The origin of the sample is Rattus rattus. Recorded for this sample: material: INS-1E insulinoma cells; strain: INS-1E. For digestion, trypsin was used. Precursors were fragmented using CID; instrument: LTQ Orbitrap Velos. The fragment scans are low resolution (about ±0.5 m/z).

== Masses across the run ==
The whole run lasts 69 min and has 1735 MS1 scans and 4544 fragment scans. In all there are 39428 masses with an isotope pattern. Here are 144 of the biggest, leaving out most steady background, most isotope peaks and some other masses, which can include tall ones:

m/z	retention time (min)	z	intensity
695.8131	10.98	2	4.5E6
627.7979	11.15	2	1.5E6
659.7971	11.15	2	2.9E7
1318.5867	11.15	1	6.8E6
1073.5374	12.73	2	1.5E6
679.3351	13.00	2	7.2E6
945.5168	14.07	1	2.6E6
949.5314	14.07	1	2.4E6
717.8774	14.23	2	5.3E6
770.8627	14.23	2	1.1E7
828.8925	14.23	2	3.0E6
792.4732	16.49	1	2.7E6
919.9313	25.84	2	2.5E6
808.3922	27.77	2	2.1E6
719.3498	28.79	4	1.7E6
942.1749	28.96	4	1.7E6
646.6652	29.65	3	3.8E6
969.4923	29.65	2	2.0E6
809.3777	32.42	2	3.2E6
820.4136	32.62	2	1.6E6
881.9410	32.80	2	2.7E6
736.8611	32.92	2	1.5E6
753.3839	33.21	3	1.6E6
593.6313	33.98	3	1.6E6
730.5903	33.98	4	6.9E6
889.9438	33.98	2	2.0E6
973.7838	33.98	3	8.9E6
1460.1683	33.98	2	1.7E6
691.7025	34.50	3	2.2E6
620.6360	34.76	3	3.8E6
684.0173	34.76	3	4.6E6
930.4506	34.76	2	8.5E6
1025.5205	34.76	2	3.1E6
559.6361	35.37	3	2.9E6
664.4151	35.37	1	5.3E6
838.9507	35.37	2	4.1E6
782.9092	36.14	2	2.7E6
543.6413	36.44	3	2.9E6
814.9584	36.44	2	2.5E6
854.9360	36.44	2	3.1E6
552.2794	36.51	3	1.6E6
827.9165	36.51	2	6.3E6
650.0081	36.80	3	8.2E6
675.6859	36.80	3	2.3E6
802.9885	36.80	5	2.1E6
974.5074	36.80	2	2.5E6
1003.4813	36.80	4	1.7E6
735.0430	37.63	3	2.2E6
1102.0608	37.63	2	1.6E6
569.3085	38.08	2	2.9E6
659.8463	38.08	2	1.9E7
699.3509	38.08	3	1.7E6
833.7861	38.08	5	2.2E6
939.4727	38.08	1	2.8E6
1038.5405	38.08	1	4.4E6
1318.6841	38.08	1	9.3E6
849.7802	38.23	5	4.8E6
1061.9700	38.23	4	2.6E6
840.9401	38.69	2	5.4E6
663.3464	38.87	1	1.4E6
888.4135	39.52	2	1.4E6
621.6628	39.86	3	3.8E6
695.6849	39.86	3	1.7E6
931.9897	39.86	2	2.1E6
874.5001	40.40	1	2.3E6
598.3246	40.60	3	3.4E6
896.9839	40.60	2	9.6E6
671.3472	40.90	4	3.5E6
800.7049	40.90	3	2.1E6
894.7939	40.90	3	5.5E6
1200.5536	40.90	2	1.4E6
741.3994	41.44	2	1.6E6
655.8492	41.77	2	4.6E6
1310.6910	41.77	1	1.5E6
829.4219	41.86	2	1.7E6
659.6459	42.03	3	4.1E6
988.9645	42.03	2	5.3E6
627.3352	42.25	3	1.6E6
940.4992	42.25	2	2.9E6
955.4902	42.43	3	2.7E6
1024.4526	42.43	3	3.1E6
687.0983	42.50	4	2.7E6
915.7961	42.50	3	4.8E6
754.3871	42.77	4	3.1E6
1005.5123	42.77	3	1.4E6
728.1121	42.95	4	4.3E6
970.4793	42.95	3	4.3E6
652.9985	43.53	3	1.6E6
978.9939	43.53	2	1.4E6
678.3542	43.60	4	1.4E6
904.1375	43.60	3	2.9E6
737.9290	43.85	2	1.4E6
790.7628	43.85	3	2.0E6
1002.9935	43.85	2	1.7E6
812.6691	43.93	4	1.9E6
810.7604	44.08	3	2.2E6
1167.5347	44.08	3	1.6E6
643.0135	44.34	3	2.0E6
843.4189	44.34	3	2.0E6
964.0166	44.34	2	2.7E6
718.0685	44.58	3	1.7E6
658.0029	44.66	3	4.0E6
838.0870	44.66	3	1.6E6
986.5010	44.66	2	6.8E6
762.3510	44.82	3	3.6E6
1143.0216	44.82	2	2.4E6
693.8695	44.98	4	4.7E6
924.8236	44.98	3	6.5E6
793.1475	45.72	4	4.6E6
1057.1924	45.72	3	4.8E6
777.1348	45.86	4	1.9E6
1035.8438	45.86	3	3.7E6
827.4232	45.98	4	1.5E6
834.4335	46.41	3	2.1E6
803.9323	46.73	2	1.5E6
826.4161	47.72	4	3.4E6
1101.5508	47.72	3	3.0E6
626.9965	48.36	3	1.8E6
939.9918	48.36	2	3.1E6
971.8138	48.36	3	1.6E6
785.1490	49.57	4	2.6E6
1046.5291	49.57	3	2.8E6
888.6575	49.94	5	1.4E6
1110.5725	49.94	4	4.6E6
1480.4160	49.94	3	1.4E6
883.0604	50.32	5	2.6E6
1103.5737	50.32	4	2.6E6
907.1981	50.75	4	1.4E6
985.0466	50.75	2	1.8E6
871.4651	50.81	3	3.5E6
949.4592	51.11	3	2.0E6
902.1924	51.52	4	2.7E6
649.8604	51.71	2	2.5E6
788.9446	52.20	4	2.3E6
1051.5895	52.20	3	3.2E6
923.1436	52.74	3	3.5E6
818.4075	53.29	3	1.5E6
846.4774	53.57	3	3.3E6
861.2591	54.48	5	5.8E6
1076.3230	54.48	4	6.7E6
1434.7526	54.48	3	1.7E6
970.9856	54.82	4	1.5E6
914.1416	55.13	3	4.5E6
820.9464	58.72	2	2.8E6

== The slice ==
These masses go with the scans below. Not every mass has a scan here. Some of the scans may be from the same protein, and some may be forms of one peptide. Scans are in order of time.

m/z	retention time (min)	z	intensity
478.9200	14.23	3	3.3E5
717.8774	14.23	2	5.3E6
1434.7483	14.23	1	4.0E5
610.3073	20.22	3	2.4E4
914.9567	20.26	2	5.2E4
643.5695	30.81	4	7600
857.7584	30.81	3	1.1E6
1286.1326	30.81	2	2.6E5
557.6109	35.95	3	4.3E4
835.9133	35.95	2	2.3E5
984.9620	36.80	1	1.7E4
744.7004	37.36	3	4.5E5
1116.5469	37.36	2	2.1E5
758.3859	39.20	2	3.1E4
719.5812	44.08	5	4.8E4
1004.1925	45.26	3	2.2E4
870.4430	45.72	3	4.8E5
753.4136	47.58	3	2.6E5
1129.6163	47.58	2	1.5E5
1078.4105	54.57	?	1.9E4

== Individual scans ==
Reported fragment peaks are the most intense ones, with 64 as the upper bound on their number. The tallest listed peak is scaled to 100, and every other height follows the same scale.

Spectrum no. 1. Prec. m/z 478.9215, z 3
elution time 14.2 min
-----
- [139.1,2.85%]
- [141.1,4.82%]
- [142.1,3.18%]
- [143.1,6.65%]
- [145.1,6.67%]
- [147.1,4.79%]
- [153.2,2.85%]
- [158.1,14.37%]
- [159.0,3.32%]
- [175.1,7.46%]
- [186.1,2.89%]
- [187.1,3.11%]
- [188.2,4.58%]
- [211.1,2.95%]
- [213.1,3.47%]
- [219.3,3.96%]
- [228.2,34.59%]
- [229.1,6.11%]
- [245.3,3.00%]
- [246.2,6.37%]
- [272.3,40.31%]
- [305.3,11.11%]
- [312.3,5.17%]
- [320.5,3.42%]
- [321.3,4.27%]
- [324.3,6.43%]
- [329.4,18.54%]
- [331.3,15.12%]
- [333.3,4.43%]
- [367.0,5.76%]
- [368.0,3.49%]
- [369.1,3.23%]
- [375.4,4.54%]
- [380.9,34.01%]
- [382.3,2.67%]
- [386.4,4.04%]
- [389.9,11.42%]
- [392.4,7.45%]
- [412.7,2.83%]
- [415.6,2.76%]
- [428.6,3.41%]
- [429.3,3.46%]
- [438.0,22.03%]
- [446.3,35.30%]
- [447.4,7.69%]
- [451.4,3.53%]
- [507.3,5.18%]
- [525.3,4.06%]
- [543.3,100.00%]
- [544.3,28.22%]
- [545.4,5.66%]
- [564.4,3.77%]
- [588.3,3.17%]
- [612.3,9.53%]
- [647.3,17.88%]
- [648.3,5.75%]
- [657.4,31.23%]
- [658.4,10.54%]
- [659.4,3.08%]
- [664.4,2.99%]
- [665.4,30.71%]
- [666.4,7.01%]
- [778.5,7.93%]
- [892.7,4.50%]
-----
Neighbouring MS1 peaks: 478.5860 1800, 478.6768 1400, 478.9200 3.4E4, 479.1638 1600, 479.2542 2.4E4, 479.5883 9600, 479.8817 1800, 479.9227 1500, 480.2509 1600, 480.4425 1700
Interpreted peaks: 175.1 is y1 +R, 331.3 is y3 +GV, 446.3 is y4 +N(+0.98), 543.3 is y5 +P, 272.3 is y5++, 657.4 is y6 +N, 329.4 is y6++, 392.4 is b1 +(+304.21)-S, 507.3 is b2 +D, 564.4 is b3 +G, 665.4 is b4 +T, 778.5 is b5 +L, 389.9 is b5++, 158.1 is y1-NH3, 429.3 is y4-NH3, 647.3 is b4-H2O, 380.9 is b5-H2O++, 438.0 is b6-H2O++, 447.4 is y4 13C, 544.3 is y5 13C, 648.3 is b4-H2O 13C, 658.4 is y6 13C, 666.4 is b4 13C
Interpretation: (+304.21)-SDGTLNPN(+0.98)GVR
ID confidence: 95%
From: Acetoacetyl-CoA synthetase (Aacs, Q9JMI1, Rattus norvegicus)

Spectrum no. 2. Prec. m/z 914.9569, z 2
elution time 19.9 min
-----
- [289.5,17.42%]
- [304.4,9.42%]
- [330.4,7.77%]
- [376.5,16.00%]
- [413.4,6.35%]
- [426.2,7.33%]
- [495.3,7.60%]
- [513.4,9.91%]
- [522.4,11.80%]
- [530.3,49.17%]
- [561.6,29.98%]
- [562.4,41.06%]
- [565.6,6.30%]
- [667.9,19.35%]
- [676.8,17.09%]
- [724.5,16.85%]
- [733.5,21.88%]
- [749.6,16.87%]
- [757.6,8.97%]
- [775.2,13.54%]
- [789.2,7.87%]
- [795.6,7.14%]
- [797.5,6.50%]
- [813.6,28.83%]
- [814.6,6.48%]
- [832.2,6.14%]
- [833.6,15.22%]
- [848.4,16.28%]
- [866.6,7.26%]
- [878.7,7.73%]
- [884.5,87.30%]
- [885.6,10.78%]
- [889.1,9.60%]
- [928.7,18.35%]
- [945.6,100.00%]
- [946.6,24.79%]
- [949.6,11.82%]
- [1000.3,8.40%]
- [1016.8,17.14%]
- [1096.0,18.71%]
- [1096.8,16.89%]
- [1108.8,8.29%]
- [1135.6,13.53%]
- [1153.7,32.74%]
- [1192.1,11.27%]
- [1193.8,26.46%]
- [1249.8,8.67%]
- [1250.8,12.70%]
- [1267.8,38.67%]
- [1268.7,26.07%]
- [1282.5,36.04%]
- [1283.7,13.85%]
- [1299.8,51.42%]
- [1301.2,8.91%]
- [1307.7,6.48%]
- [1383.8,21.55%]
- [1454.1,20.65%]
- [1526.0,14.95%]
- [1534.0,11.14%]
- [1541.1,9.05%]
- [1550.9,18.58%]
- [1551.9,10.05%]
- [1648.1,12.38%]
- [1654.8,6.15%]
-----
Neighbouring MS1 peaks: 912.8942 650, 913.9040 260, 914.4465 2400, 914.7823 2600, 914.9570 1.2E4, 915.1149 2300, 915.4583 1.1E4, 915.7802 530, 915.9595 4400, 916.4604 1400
Interpreted peaks: 289.5 is y2 +NR, 530.3 is y5 +GLA, 884.5 is y9, 1153.7 is y12 +GPD, 1267.8 is y13 +N, 1454.1 is y15 +AD, 376.5 is b1 +(+304.21)-A, 562.4 is b3 +AD, 733.5 is b5 +NG, 945.6 is b7 +PD, 1016.8 is b8 +A, 1299.8 is b11 +PAD, 1541.1 is b14 +GLA, 1654.8 is b15 +N, 513.4 is y5-NH3, 795.6 is y8-H2O, 866.6 is y9-H2O, 1135.6 is y12-H2O, 1249.8 is y13-H2O, 1250.8 is y13-NH3, 928.7 is b7-NH3, 813.6 is y8 or b6-NH3, 885.6 is y9 13C, 946.6 is b7 13C, 1268.7 is y13 13C
Interpretation: (+304.21)-AADNGPDAPADGLANR
ID confidence: 99%
From: Protein FAM246A-like (LOC120095536, A0A8I6AW96, Rattus norvegicus)

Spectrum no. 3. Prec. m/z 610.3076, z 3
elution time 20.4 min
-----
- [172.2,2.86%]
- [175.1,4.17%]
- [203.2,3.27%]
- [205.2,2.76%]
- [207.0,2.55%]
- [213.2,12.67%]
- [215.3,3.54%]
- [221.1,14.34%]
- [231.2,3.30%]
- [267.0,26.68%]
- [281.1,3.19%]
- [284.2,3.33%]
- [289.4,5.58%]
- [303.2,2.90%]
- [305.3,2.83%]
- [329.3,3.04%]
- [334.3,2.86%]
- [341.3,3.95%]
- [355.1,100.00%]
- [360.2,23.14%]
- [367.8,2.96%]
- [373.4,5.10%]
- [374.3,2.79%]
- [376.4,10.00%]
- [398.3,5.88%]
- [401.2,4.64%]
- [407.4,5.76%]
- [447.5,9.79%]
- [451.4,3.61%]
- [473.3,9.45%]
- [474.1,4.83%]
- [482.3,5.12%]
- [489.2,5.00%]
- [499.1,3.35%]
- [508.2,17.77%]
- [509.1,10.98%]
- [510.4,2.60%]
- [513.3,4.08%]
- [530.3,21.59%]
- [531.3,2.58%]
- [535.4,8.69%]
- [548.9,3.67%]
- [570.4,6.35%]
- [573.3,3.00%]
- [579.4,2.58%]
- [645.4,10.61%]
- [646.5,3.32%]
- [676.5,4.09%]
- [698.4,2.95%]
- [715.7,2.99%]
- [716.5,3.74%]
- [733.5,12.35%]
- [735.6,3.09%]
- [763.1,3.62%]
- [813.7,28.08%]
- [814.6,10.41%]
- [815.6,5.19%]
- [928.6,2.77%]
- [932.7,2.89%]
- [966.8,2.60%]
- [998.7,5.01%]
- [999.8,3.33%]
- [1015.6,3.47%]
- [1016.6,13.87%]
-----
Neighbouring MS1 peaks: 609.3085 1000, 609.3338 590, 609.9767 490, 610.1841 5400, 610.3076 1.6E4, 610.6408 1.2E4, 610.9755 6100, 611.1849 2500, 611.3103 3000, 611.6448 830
The same neutral mass as scan 2, at another charge. Shared peaks include scan 2's b1, b5, b8, y2 and y5.
Interpreted peaks: 175.1 is y1 +R, 289.4 is y2 +N, 360.2 is y3 +A, 473.3 is y4 +L, 530.3 is y5 +G, 645.4 is y6 +D, 813.7 is y8 +PA, 407.4 is y8++, 376.4 is b1 +(+304.21)-A, 447.5 is b2 +A, 676.5 is b4 +DN, 733.5 is b5 +G, 1016.6 is b8 +PDA, 928.6 is b7-NH3, 531.3 is y5 13C, 646.5 is y6 13C, 814.6 is y8 13C
Interpretation: (+304.21)-AADNGPDAPADGLANR
ID confidence: 99%
From: Protein FAM246A-like (LOC120095536, A0A8I6AW96, Rattus norvegicus)

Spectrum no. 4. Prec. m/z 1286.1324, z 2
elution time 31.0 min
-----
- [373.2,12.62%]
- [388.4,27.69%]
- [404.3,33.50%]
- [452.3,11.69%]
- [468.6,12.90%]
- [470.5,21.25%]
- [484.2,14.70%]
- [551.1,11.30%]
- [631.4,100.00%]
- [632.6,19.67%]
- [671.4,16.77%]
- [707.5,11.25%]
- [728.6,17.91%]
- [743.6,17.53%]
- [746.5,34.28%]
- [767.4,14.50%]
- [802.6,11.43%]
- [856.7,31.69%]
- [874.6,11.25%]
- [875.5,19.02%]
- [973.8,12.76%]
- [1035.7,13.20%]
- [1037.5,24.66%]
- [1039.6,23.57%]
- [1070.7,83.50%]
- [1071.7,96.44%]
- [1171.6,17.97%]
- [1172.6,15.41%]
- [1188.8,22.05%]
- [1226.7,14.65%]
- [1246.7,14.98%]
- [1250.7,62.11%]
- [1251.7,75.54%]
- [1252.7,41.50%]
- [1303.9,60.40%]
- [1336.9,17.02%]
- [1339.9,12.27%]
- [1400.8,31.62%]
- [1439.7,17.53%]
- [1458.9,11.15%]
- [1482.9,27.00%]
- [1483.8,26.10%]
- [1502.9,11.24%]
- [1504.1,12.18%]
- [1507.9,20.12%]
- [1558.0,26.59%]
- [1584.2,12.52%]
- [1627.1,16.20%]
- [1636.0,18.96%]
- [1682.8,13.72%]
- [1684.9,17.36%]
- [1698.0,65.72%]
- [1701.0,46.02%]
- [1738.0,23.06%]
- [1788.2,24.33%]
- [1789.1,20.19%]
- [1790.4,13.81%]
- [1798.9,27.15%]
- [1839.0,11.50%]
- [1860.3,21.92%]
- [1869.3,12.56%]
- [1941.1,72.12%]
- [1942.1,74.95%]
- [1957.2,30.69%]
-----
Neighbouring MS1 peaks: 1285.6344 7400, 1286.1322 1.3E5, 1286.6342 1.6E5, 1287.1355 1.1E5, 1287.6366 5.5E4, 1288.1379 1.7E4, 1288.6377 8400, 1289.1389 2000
Interpreted peaks: 404.3 is y4, 631.4 is y6 +VQ, 746.5 is y7 +D, 874.6 is y8 +Q, 973.8 is y9 +V, 1070.7 is y10 +P, 1171.6 is y11 +T, 1701.0 is y13 +K(+304.21)P, 1788.2 is y14 +S, 1035.7 is y17++ +NPA, 373.2 is b4, 1303.9 is b10, 1400.8 is b11 +P, 1698.0 is b14 +TPV, 1941.1 is b16 +QD, 1251.7 is y12-NH3, 484.2 is b5-H2O, 767.4 is b8-NH3, 632.6 is y6 13C, 1172.6 is y11 13C, 1252.7 is y12-NH3 13C, 1789.1 is y14 13C, 1942.1 is b16 13C
Interpretation: (+42.01)-SGEGENPASK(+304.21)PTPVQDVQGDGR
ID confidence: 99%
From: Platelet-activating factor acetylhydrolase IB subunit alpha1 (Pafah1b3, O35263, Rattus norvegicus)

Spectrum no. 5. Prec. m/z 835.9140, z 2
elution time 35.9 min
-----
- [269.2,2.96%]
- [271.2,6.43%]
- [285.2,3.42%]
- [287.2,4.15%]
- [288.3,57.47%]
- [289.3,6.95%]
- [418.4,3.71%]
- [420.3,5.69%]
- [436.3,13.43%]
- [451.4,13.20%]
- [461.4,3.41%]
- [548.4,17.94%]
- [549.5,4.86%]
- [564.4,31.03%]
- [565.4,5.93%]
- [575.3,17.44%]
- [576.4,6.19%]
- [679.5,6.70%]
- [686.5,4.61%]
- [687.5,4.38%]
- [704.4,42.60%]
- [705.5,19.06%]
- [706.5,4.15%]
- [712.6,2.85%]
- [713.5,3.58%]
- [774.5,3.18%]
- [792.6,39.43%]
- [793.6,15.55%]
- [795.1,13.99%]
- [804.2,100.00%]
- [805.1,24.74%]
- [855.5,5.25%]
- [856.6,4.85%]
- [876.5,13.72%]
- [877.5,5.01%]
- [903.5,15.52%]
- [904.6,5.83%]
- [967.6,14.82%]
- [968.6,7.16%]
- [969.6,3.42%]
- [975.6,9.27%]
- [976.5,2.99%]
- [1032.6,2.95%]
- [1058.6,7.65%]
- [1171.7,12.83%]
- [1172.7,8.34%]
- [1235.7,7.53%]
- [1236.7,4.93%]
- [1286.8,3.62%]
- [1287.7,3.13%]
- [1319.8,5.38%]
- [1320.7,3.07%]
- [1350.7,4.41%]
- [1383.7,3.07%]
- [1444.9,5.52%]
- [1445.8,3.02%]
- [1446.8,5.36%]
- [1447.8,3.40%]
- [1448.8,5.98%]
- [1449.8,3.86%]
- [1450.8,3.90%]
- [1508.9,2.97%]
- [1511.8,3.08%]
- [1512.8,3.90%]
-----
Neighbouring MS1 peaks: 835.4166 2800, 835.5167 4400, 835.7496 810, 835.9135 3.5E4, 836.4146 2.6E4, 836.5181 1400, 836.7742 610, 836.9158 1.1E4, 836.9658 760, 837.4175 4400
Interpreted peaks: 288.3 is y2 +LR, 575.3 is y5 +ASE, 704.4 is y6 +E, 876.5 is y8 +GD, 975.6 is y9 +V, 420.3 is b1 +(+304.21)-D, 967.6 is b6, 1383.7 is b10, 271.2 is y2-NH3, 686.5 is y6-H2O, 576.4 is y5 13C, 705.5 is y6 13C, 877.5 is y8 13C, 968.6 is b6 13C, 976.5 is y9 13C
Interpretation: (+304.21)-DLM(+31.99)VGDEASELR
ID confidence: 85%
From: Actin-related protein 2 (Actr2, Q5M7U6, Rattus norvegicus)

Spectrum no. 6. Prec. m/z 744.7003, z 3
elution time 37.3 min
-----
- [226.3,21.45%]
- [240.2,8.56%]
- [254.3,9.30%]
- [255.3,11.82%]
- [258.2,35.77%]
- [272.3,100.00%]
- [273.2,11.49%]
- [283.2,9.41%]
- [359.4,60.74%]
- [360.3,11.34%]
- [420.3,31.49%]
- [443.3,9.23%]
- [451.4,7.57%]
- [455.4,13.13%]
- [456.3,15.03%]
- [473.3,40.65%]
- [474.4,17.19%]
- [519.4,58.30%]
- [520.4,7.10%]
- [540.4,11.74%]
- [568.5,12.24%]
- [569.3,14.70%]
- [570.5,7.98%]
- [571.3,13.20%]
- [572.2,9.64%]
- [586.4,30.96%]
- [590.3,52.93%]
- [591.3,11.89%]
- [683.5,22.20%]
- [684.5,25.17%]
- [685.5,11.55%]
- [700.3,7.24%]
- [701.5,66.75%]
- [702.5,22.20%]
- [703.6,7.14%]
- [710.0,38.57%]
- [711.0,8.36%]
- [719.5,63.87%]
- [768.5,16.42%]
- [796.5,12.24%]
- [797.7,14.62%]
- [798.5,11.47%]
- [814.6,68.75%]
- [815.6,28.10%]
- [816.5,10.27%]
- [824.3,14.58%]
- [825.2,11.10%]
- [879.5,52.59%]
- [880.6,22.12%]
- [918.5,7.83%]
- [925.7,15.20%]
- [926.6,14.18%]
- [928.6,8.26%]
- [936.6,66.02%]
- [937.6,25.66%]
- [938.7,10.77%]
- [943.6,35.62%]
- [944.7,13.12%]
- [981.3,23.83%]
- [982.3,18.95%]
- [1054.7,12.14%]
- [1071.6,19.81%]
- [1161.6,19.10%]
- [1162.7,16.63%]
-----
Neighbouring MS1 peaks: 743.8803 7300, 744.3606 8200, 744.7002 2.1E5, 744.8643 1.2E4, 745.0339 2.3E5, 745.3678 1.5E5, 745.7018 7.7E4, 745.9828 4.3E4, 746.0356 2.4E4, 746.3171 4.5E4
Interpreted peaks: 272.3 is y2 +PR, 359.4 is y3 +S, 473.3 is y4 +N, 586.4 is y5 +L, 701.5 is y6 +D, 814.6 is y7 +L, 943.6 is y8 +E, 1071.6 is y9 +Q, 420.3 is b1 +(+304.21)-D, 519.4 is b2 +V, 590.3 is b3 +A, 719.5 is b4 +E, 879.5 is b5 +C(+57.02), 936.6 is b6 +G, 1161.6 is b8 +PQ, 710.0 is b10++ +QE, 981.3 is b15++, 254.3 is y2-H2O, 456.3 is y4-NH3, 796.5 is y7-H2O, 918.5 is b6-H2O, 928.6 is b14-H2O++, 360.3 is y3 13C, 474.4 is y4 13C, 520.4 is b2 13C, 591.3 is b3 13C, 702.5 is y6 13C, 815.6 is y7 13C, 944.7 is y8 13C, 1162.7 is b8 13C
Interpretation: (+304.21)-DVAEC(+57.02)GPQQELDLNSPR
ID confidence: 99%
From: Mini-chromosome maintenance complex-binding protein (Mcmbp, B1H268, Rattus norvegicus)

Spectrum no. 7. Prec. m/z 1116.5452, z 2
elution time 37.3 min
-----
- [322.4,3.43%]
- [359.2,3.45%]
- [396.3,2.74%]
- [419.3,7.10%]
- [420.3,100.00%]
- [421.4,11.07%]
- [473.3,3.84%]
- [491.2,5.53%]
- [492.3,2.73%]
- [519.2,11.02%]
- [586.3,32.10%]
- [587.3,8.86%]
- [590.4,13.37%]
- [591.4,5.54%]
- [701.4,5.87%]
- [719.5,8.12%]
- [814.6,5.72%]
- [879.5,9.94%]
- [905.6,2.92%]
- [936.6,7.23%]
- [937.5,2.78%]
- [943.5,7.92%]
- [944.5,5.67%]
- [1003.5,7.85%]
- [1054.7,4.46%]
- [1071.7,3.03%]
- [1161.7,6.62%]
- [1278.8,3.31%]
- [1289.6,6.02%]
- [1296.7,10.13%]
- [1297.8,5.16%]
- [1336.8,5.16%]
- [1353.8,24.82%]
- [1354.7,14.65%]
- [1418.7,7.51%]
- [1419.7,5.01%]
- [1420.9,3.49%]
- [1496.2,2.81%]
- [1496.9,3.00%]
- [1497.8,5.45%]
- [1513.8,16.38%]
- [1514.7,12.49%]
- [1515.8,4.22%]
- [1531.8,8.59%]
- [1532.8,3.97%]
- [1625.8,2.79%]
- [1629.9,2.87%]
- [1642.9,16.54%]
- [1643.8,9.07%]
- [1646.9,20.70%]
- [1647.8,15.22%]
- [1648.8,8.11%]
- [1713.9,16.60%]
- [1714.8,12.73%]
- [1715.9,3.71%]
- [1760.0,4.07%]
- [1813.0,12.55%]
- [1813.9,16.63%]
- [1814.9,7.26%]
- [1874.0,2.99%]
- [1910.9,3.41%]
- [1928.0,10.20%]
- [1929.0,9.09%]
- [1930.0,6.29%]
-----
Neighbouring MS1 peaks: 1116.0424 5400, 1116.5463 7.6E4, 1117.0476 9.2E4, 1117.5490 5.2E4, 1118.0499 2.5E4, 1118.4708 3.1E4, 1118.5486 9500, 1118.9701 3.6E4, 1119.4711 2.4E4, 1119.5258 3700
The same neutral mass as scan 6, in a different charge state and at about the same time. The peaks in common include scan 6's b6, b8, y3, y4, y5, y7, y8 and y9.
Interpreted peaks: 359.2 is y3 +SPR, 473.3 is y4 +N, 586.3 is y5 +L, 814.6 is y7 +LD, 943.5 is y8 +E, 1071.7 is y9 +Q, 1296.7 is y11 +PQ, 1353.8 is y12 +G, 1513.8 is y13 +C(+57.02), 1642.9 is y14 +E, 1713.9 is y15 +A, 1813.0 is y16 +V, 420.3 is b1 +(+304.21)-D, 519.2 is b2 +V, 590.4 is b3 +A, 719.5 is b4 +E, 879.5 is b5 +C(+57.02), 936.6 is b6 +G, 1161.7 is b8 +PQ, 1289.6 is b9 +Q, 1418.7 is b10 +E, 1531.8 is b11 +L, 1646.9 is b12 +D, 1760.0 is b13 +L, 1874.0 is b14 +N, 1054.7 is y9-NH3, 1278.8 is y11-H2O, 1336.8 is y12-NH3, 1496.9 is y13-NH3, 1625.8 is y14-NH3, 1629.9 is b12-NH3, 421.4 is b1 13C, 587.3 is y5 13C, 591.4 is b3 13C, 937.5 is b6 13C, 944.5 is y8 13C, 1297.8 is y11 13C, 1354.7 is y12 13C, 1419.7 is b10 13C, 1514.7 is y13 13C, 1532.8 is b11 13C, 1643.8 is y14 13C, 1647.8 is b12 13C, 1714.8 is y15 13C, 1813.9 is y16 13C
Interpretation: (+304.21)-DVAEC(+57.02)GPQQELDLNSPR
ID confidence: 99%
From: Mini-chromosome maintenance complex-binding protein (Mcmbp, B1H268, Rattus norvegicus)

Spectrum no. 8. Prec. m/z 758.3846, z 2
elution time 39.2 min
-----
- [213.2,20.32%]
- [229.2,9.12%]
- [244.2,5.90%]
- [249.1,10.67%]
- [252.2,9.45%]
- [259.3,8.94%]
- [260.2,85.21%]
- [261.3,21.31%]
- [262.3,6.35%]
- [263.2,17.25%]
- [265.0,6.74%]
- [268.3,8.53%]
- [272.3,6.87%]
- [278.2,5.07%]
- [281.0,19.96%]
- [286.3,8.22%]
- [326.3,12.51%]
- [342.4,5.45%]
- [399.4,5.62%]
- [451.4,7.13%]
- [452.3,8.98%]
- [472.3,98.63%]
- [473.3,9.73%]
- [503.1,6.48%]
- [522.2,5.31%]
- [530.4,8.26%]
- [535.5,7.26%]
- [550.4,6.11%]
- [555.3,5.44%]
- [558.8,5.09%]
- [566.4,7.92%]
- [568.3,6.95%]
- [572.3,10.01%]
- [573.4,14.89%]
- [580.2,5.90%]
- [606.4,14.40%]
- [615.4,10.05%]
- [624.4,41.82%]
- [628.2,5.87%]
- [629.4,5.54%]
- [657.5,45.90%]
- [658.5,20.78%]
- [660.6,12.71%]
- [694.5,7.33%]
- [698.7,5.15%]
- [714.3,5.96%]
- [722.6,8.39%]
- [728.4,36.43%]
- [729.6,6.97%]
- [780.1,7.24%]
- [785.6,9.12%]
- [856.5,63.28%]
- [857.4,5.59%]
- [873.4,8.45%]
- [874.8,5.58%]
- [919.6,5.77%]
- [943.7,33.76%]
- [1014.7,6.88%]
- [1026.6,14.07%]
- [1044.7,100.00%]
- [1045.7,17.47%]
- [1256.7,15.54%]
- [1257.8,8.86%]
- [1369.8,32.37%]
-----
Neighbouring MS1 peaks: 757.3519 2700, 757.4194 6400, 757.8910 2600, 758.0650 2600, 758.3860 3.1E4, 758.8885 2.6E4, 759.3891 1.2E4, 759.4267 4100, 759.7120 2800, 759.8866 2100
Interpreted peaks: 260.2 is y2 +LQ, 472.3 is y4 +PD, 573.4 is y5 +T, 660.6 is y6 +S, 452.3 is b1 +(+304.21)-M(+15.99), 615.4 is b2 +Y, 728.4 is b3 +L, 785.6 is b4 +G, 856.5 is b5 +A, 943.7 is b6 +S, 1044.7 is b7 +T, 1256.7 is b9 +PD, 1369.8 is b10 +L, 555.3 is y5-H2O, 714.3 is y7-NH3, 1026.6 is b7-H2O, 473.3 is y4 13C, 729.6 is b3 13C, 857.4 is b5 13C, 1045.7 is b7 13C, 1257.8 is b9 13C
Interpretation: (+304.21)-M(+15.99)YLGASTPDLQ
ID confidence: 99%
From: Sulfiredoxin-1 (Srxn1, A6KHM1, Rattus norvegicus)

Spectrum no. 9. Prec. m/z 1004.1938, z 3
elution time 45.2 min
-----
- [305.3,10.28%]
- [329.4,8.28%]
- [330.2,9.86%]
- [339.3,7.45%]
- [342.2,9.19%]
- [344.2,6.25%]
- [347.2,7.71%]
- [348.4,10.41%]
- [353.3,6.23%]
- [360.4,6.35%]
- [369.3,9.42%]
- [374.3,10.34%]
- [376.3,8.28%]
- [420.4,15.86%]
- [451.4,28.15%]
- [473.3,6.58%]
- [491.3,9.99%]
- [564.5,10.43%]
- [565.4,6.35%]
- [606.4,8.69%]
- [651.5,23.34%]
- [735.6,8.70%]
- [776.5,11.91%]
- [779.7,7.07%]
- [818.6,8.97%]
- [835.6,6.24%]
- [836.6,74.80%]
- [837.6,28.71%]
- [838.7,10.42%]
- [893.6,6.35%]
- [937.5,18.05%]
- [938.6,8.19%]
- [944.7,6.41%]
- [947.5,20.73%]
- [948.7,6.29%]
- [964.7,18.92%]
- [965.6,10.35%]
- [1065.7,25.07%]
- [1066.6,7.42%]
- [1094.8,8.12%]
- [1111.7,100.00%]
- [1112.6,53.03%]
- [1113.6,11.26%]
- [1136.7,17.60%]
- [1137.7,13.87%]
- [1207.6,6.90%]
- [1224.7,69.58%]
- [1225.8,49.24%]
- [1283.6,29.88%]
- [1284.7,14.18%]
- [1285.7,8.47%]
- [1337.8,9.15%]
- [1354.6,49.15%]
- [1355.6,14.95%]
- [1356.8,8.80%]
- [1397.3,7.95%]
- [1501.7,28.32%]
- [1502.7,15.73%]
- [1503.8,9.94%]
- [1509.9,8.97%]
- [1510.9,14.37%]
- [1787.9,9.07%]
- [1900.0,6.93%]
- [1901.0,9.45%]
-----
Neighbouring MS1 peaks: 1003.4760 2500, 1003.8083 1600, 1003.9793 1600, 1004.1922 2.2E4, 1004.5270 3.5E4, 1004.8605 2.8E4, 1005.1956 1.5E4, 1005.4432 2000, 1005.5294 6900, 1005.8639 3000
Interpreted peaks: 451.4 is y1 +K(+304.21), 564.5 is y2 +L, 651.5 is y3 +S, 779.7 is y4 +Q, 836.6 is y5 +G, 964.7 is y6 +Q, 1111.7 is y7 +F, 1224.7 is y8 +I, 1337.8 is y9 +I, 1509.9 is y11 +DG, 491.3 is b2 +(+304.21)-SV, 606.4 is b3 +D, 735.6 is b4 +E, 937.5 is b6 +TT, 1065.7 is b7 +Q, 1136.7 is b8 +A, 1283.6 is b9 +M(+15.99), 1354.6 is b10 +A, 1501.7 is b11 +F, 1900.0 is b15, 818.6 is y5-H2O, 1207.6 is y8-NH3, 473.3 is b2-H2O, 938.6 is b6 13C, 965.6 is y6 13C, 1066.6 is b7 13C, 1112.6 is y7 13C, 1137.7 is b8 13C, 1225.8 is y8 13C, 1284.7 is b9 13C, 1355.6 is b10 13C, 1502.7 is b11 13C, 1901.0 is b15 13C
Interpretation: (+304.21)-SVDETTQAM(+15.99)AFDGIIFQGQSLK(+304.21)
ID confidence: 99%
From: Splicing factor U2AF subunit (U2af2, F2Z3T9, Rattus norvegicus)

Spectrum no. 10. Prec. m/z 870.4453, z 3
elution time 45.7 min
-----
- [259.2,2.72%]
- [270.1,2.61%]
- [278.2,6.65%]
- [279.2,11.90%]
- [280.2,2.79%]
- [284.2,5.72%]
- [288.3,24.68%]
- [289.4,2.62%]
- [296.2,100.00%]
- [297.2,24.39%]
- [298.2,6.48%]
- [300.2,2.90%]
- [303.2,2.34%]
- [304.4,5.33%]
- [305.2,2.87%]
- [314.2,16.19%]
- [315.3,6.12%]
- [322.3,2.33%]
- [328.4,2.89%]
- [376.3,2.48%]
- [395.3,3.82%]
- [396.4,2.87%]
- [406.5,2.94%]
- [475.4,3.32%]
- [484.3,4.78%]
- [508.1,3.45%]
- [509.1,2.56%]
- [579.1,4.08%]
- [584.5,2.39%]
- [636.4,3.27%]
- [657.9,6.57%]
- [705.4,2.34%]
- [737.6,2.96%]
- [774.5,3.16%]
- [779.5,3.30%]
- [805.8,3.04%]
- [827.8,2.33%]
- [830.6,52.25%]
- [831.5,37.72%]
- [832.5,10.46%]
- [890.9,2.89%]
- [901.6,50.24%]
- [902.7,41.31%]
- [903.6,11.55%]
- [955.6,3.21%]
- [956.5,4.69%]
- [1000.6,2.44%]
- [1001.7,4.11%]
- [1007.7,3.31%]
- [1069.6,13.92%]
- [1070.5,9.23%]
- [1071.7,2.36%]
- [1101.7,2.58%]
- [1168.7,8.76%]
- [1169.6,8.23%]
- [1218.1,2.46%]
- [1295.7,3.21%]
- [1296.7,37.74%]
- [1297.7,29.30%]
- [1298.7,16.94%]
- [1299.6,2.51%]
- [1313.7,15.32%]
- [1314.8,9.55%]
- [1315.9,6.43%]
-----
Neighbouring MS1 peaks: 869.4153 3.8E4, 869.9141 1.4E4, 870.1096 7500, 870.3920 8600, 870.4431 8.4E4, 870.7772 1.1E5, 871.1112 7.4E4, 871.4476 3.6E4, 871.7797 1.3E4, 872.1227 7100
Interpreted peaks: 288.3 is y2 +LR, 830.6 is y6, 901.6 is y7 +A, 1000.6 is y8 +V, 1101.7 is y9 +T, 1313.7 is y11 +PD, 376.3 is b1 +(+304.21)-A, 475.4 is b2 +V, 705.4 is b4 +DD, 955.6 is b6 +SY, 1069.6 is b7 +N, 1168.7 is b8 +V, 1296.7 is b9 +Q, 1218.1 is b19++, 1295.7 is y11-H2O, 774.5 is b5-H2O, 1070.5 is b7 13C, 1297.7 is b9 13C, 1314.8 is y11 13C
Interpretation: (+304.21)-AVDDSYNVQPDTVAPIW(+31.99)NLR
ID confidence: 80%
From: Sulfite oxidase, mitochondrial (Suox, Q07116, Rattus norvegicus), if the peptide is right

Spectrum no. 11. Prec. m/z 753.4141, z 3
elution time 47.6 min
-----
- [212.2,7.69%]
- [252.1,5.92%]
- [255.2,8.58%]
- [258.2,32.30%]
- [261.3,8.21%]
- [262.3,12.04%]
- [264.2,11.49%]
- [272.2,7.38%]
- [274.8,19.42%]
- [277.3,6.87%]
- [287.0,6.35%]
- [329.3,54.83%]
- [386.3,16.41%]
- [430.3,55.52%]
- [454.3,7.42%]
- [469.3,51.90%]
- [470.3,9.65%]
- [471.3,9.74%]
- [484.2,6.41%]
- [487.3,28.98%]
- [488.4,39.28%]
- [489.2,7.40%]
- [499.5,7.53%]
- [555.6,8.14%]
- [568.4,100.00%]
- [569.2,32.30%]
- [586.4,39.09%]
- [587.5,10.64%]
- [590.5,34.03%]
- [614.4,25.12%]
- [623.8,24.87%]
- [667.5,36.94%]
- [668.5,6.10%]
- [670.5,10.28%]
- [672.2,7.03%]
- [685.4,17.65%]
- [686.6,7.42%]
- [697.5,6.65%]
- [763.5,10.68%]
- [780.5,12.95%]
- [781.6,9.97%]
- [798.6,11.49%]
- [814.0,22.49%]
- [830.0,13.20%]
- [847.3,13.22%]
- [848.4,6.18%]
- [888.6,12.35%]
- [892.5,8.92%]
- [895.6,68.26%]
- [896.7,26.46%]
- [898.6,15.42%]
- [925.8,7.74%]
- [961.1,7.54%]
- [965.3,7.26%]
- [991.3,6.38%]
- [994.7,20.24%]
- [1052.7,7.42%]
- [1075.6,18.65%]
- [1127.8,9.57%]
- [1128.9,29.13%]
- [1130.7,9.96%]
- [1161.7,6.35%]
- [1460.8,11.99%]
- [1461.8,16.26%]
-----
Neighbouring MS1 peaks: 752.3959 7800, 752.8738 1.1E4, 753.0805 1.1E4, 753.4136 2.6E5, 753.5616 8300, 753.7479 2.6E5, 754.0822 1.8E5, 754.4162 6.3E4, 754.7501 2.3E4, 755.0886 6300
Interpreted peaks: 329.3 is y3 +PGR, 430.3 is y4 +T, 487.3 is y5 +G, 586.4 is y6 +V, 685.4 is y7 +V, 798.6 is y8 +I, 274.8 is b2++ +(+304.21)-DQ, 1075.6 is b7, 623.8 is b9++ +NG, 1460.8 is b11 +VD, 469.3 is y5-H2O, 568.4 is y6-H2O, 667.5 is y7-H2O, 780.5 is y8-H2O, 1052.7 is y11-NH3, 697.5 is y14-H2O++, 1161.7 is a8, 847.3 is y17-H2O++ or b5, 470.3 is y5-H2O 13C, 587.5 is y6 13C, 686.6 is y7 13C
Interpretation: (+304.21)-DQLSVLDNGVDIVVGTPGR
ID confidence: 90%
From: ATP-dependent RNA helicase DDX1 (Ddx1, Q641Y8, Rattus norvegicus)

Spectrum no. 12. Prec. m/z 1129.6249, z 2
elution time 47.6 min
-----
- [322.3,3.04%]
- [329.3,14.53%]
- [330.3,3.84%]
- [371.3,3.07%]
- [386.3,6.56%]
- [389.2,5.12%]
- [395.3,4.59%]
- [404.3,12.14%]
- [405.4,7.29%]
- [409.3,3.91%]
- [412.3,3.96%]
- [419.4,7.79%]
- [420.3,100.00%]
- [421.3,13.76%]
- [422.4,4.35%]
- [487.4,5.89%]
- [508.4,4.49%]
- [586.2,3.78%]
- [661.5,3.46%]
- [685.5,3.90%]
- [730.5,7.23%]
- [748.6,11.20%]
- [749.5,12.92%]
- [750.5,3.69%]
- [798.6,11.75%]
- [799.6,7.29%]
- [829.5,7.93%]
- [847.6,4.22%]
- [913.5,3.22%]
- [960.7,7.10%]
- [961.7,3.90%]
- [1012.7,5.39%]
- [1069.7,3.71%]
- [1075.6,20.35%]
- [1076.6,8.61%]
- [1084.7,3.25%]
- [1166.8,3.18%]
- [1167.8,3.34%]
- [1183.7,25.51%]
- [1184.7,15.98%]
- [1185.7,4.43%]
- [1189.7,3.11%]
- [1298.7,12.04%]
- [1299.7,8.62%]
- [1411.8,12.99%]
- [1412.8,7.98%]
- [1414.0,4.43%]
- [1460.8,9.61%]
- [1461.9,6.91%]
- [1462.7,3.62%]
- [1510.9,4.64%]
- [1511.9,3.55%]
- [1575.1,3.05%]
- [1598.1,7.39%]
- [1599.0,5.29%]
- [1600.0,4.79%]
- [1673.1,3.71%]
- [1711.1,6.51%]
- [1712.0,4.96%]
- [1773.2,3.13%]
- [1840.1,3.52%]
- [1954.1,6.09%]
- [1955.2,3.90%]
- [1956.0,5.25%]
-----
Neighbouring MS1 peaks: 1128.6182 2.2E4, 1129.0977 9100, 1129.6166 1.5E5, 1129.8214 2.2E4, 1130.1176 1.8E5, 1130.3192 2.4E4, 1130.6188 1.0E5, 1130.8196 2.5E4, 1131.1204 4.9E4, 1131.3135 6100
The same neutral mass as scan 11, in a different charge state and at about the same time. The peaks in common include that scan's b7, b11, y3, y5, y7 and y8.
Interpreted peaks: 329.3 is y3 +PGR, 487.4 is y5 +GT, 685.5 is y7 +VV, 798.6 is y8 +I, 913.5 is y9 +D, 1012.7 is y10 +V, 1069.7 is y11 +G, 1183.7 is y12 +N, 1298.7 is y13 +D, 1411.8 is y14 +L, 1510.9 is y15 +V, 1598.1 is y16 +S, 1711.1 is y17 +L, 420.3 is b1 +(+304.21)-D, 661.5 is b3 +QL, 748.6 is b4 +S, 847.6 is b5 +V, 960.7 is b6 +L, 1075.6 is b7 +D, 1189.7 is b8 +N, 1460.8 is b11 +GVD, 1673.1 is b13 +IV, 412.3 is y4-H2O, 1166.8 is y12-NH3, 730.5 is b4-H2O, 829.5 is b5-H2O, 421.3 is b1 13C, 961.7 is b6 13C, 1076.6 is b7 13C, 1184.7 is y12 13C, 1299.7 is y13 13C, 1412.8 is y14 13C, 1461.9 is b11 13C, 1511.9 is y15 13C, 1599.0 is y16 13C, 1712.0 is y17 13C
Interpretation: (+304.21)-DQLSVLDNGVDIVVGTPGR
ID confidence: 90%
From: ATP-dependent RNA helicase DDX1 (Ddx1, Q641Y8, Rattus norvegicus)

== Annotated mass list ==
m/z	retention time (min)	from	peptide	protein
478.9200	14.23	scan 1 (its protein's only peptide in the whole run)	(+304.21)-SDGTLNPN(+0.98)GVR	Aacs (rests on one peptide)
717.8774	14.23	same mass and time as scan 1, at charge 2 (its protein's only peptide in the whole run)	(+304.21)-SDGTLNPN(+0.98)GVR	Aacs (rests on one peptide)
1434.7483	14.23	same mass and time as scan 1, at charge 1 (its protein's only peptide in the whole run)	(+304.21)-SDGTLNPN(+0.98)GVR	Aacs (rests on one peptide)
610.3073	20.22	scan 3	(+304.21)-AADNGPDAPADGLANR	Protein FAM246A-like (A0A8I6AW96)
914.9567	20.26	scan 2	(+304.21)-AADNGPDAPADGLANR	Protein FAM246A-like (A0A8I6AW96)
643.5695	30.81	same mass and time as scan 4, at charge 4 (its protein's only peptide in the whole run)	(+42.01)-SGEGENPASK(+304.21)PTPVQDVQGDGR	Pafah1b3 (rests on one peptide)
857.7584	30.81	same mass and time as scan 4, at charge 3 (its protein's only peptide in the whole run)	(+42.01)-SGEGENPASK(+304.21)PTPVQDVQGDGR	Pafah1b3 (rests on one peptide)
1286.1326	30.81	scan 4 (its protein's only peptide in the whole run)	(+42.01)-SGEGENPASK(+304.21)PTPVQDVQGDGR	Pafah1b3 (rests on one peptide)
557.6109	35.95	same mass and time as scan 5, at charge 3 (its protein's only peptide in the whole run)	(+304.21)-DLM(+31.99)VGDEASELR	Actr2 (rests on one peptide)
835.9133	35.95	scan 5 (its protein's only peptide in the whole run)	(+304.21)-DLM(+31.99)VGDEASELR	Actr2 (rests on one peptide)
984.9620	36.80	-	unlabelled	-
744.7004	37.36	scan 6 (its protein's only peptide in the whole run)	(+304.21)-DVAEC(+57.02)GPQQELDLNSPR	Mcmbp (rests on one peptide)
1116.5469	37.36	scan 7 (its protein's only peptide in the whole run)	(+304.21)-DVAEC(+57.02)GPQQELDLNSPR	Mcmbp (rests on one peptide)
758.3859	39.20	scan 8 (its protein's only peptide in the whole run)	(+304.21)-M(+15.99)YLGASTPDLQ	Srxn1 (rests on one peptide)
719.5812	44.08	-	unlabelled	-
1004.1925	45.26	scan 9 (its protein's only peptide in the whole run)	(+304.21)-SVDETTQAM(+15.99)AFDGIIFQGQSLK(+304.21)	U2af2 (rests on one peptide)
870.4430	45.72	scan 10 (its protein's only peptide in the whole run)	(+304.21)-AVDDSYNVQPDTVAPIW(+31.99)NLR (uncertain)	Suox, if the peptide is right (rests on one peptide)
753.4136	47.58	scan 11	(+304.21)-DQLSVLDNGVDIVVGTPGR	Ddx1
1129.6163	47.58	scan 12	(+304.21)-DQLSVLDNGVDIVVGTPGR	Ddx1
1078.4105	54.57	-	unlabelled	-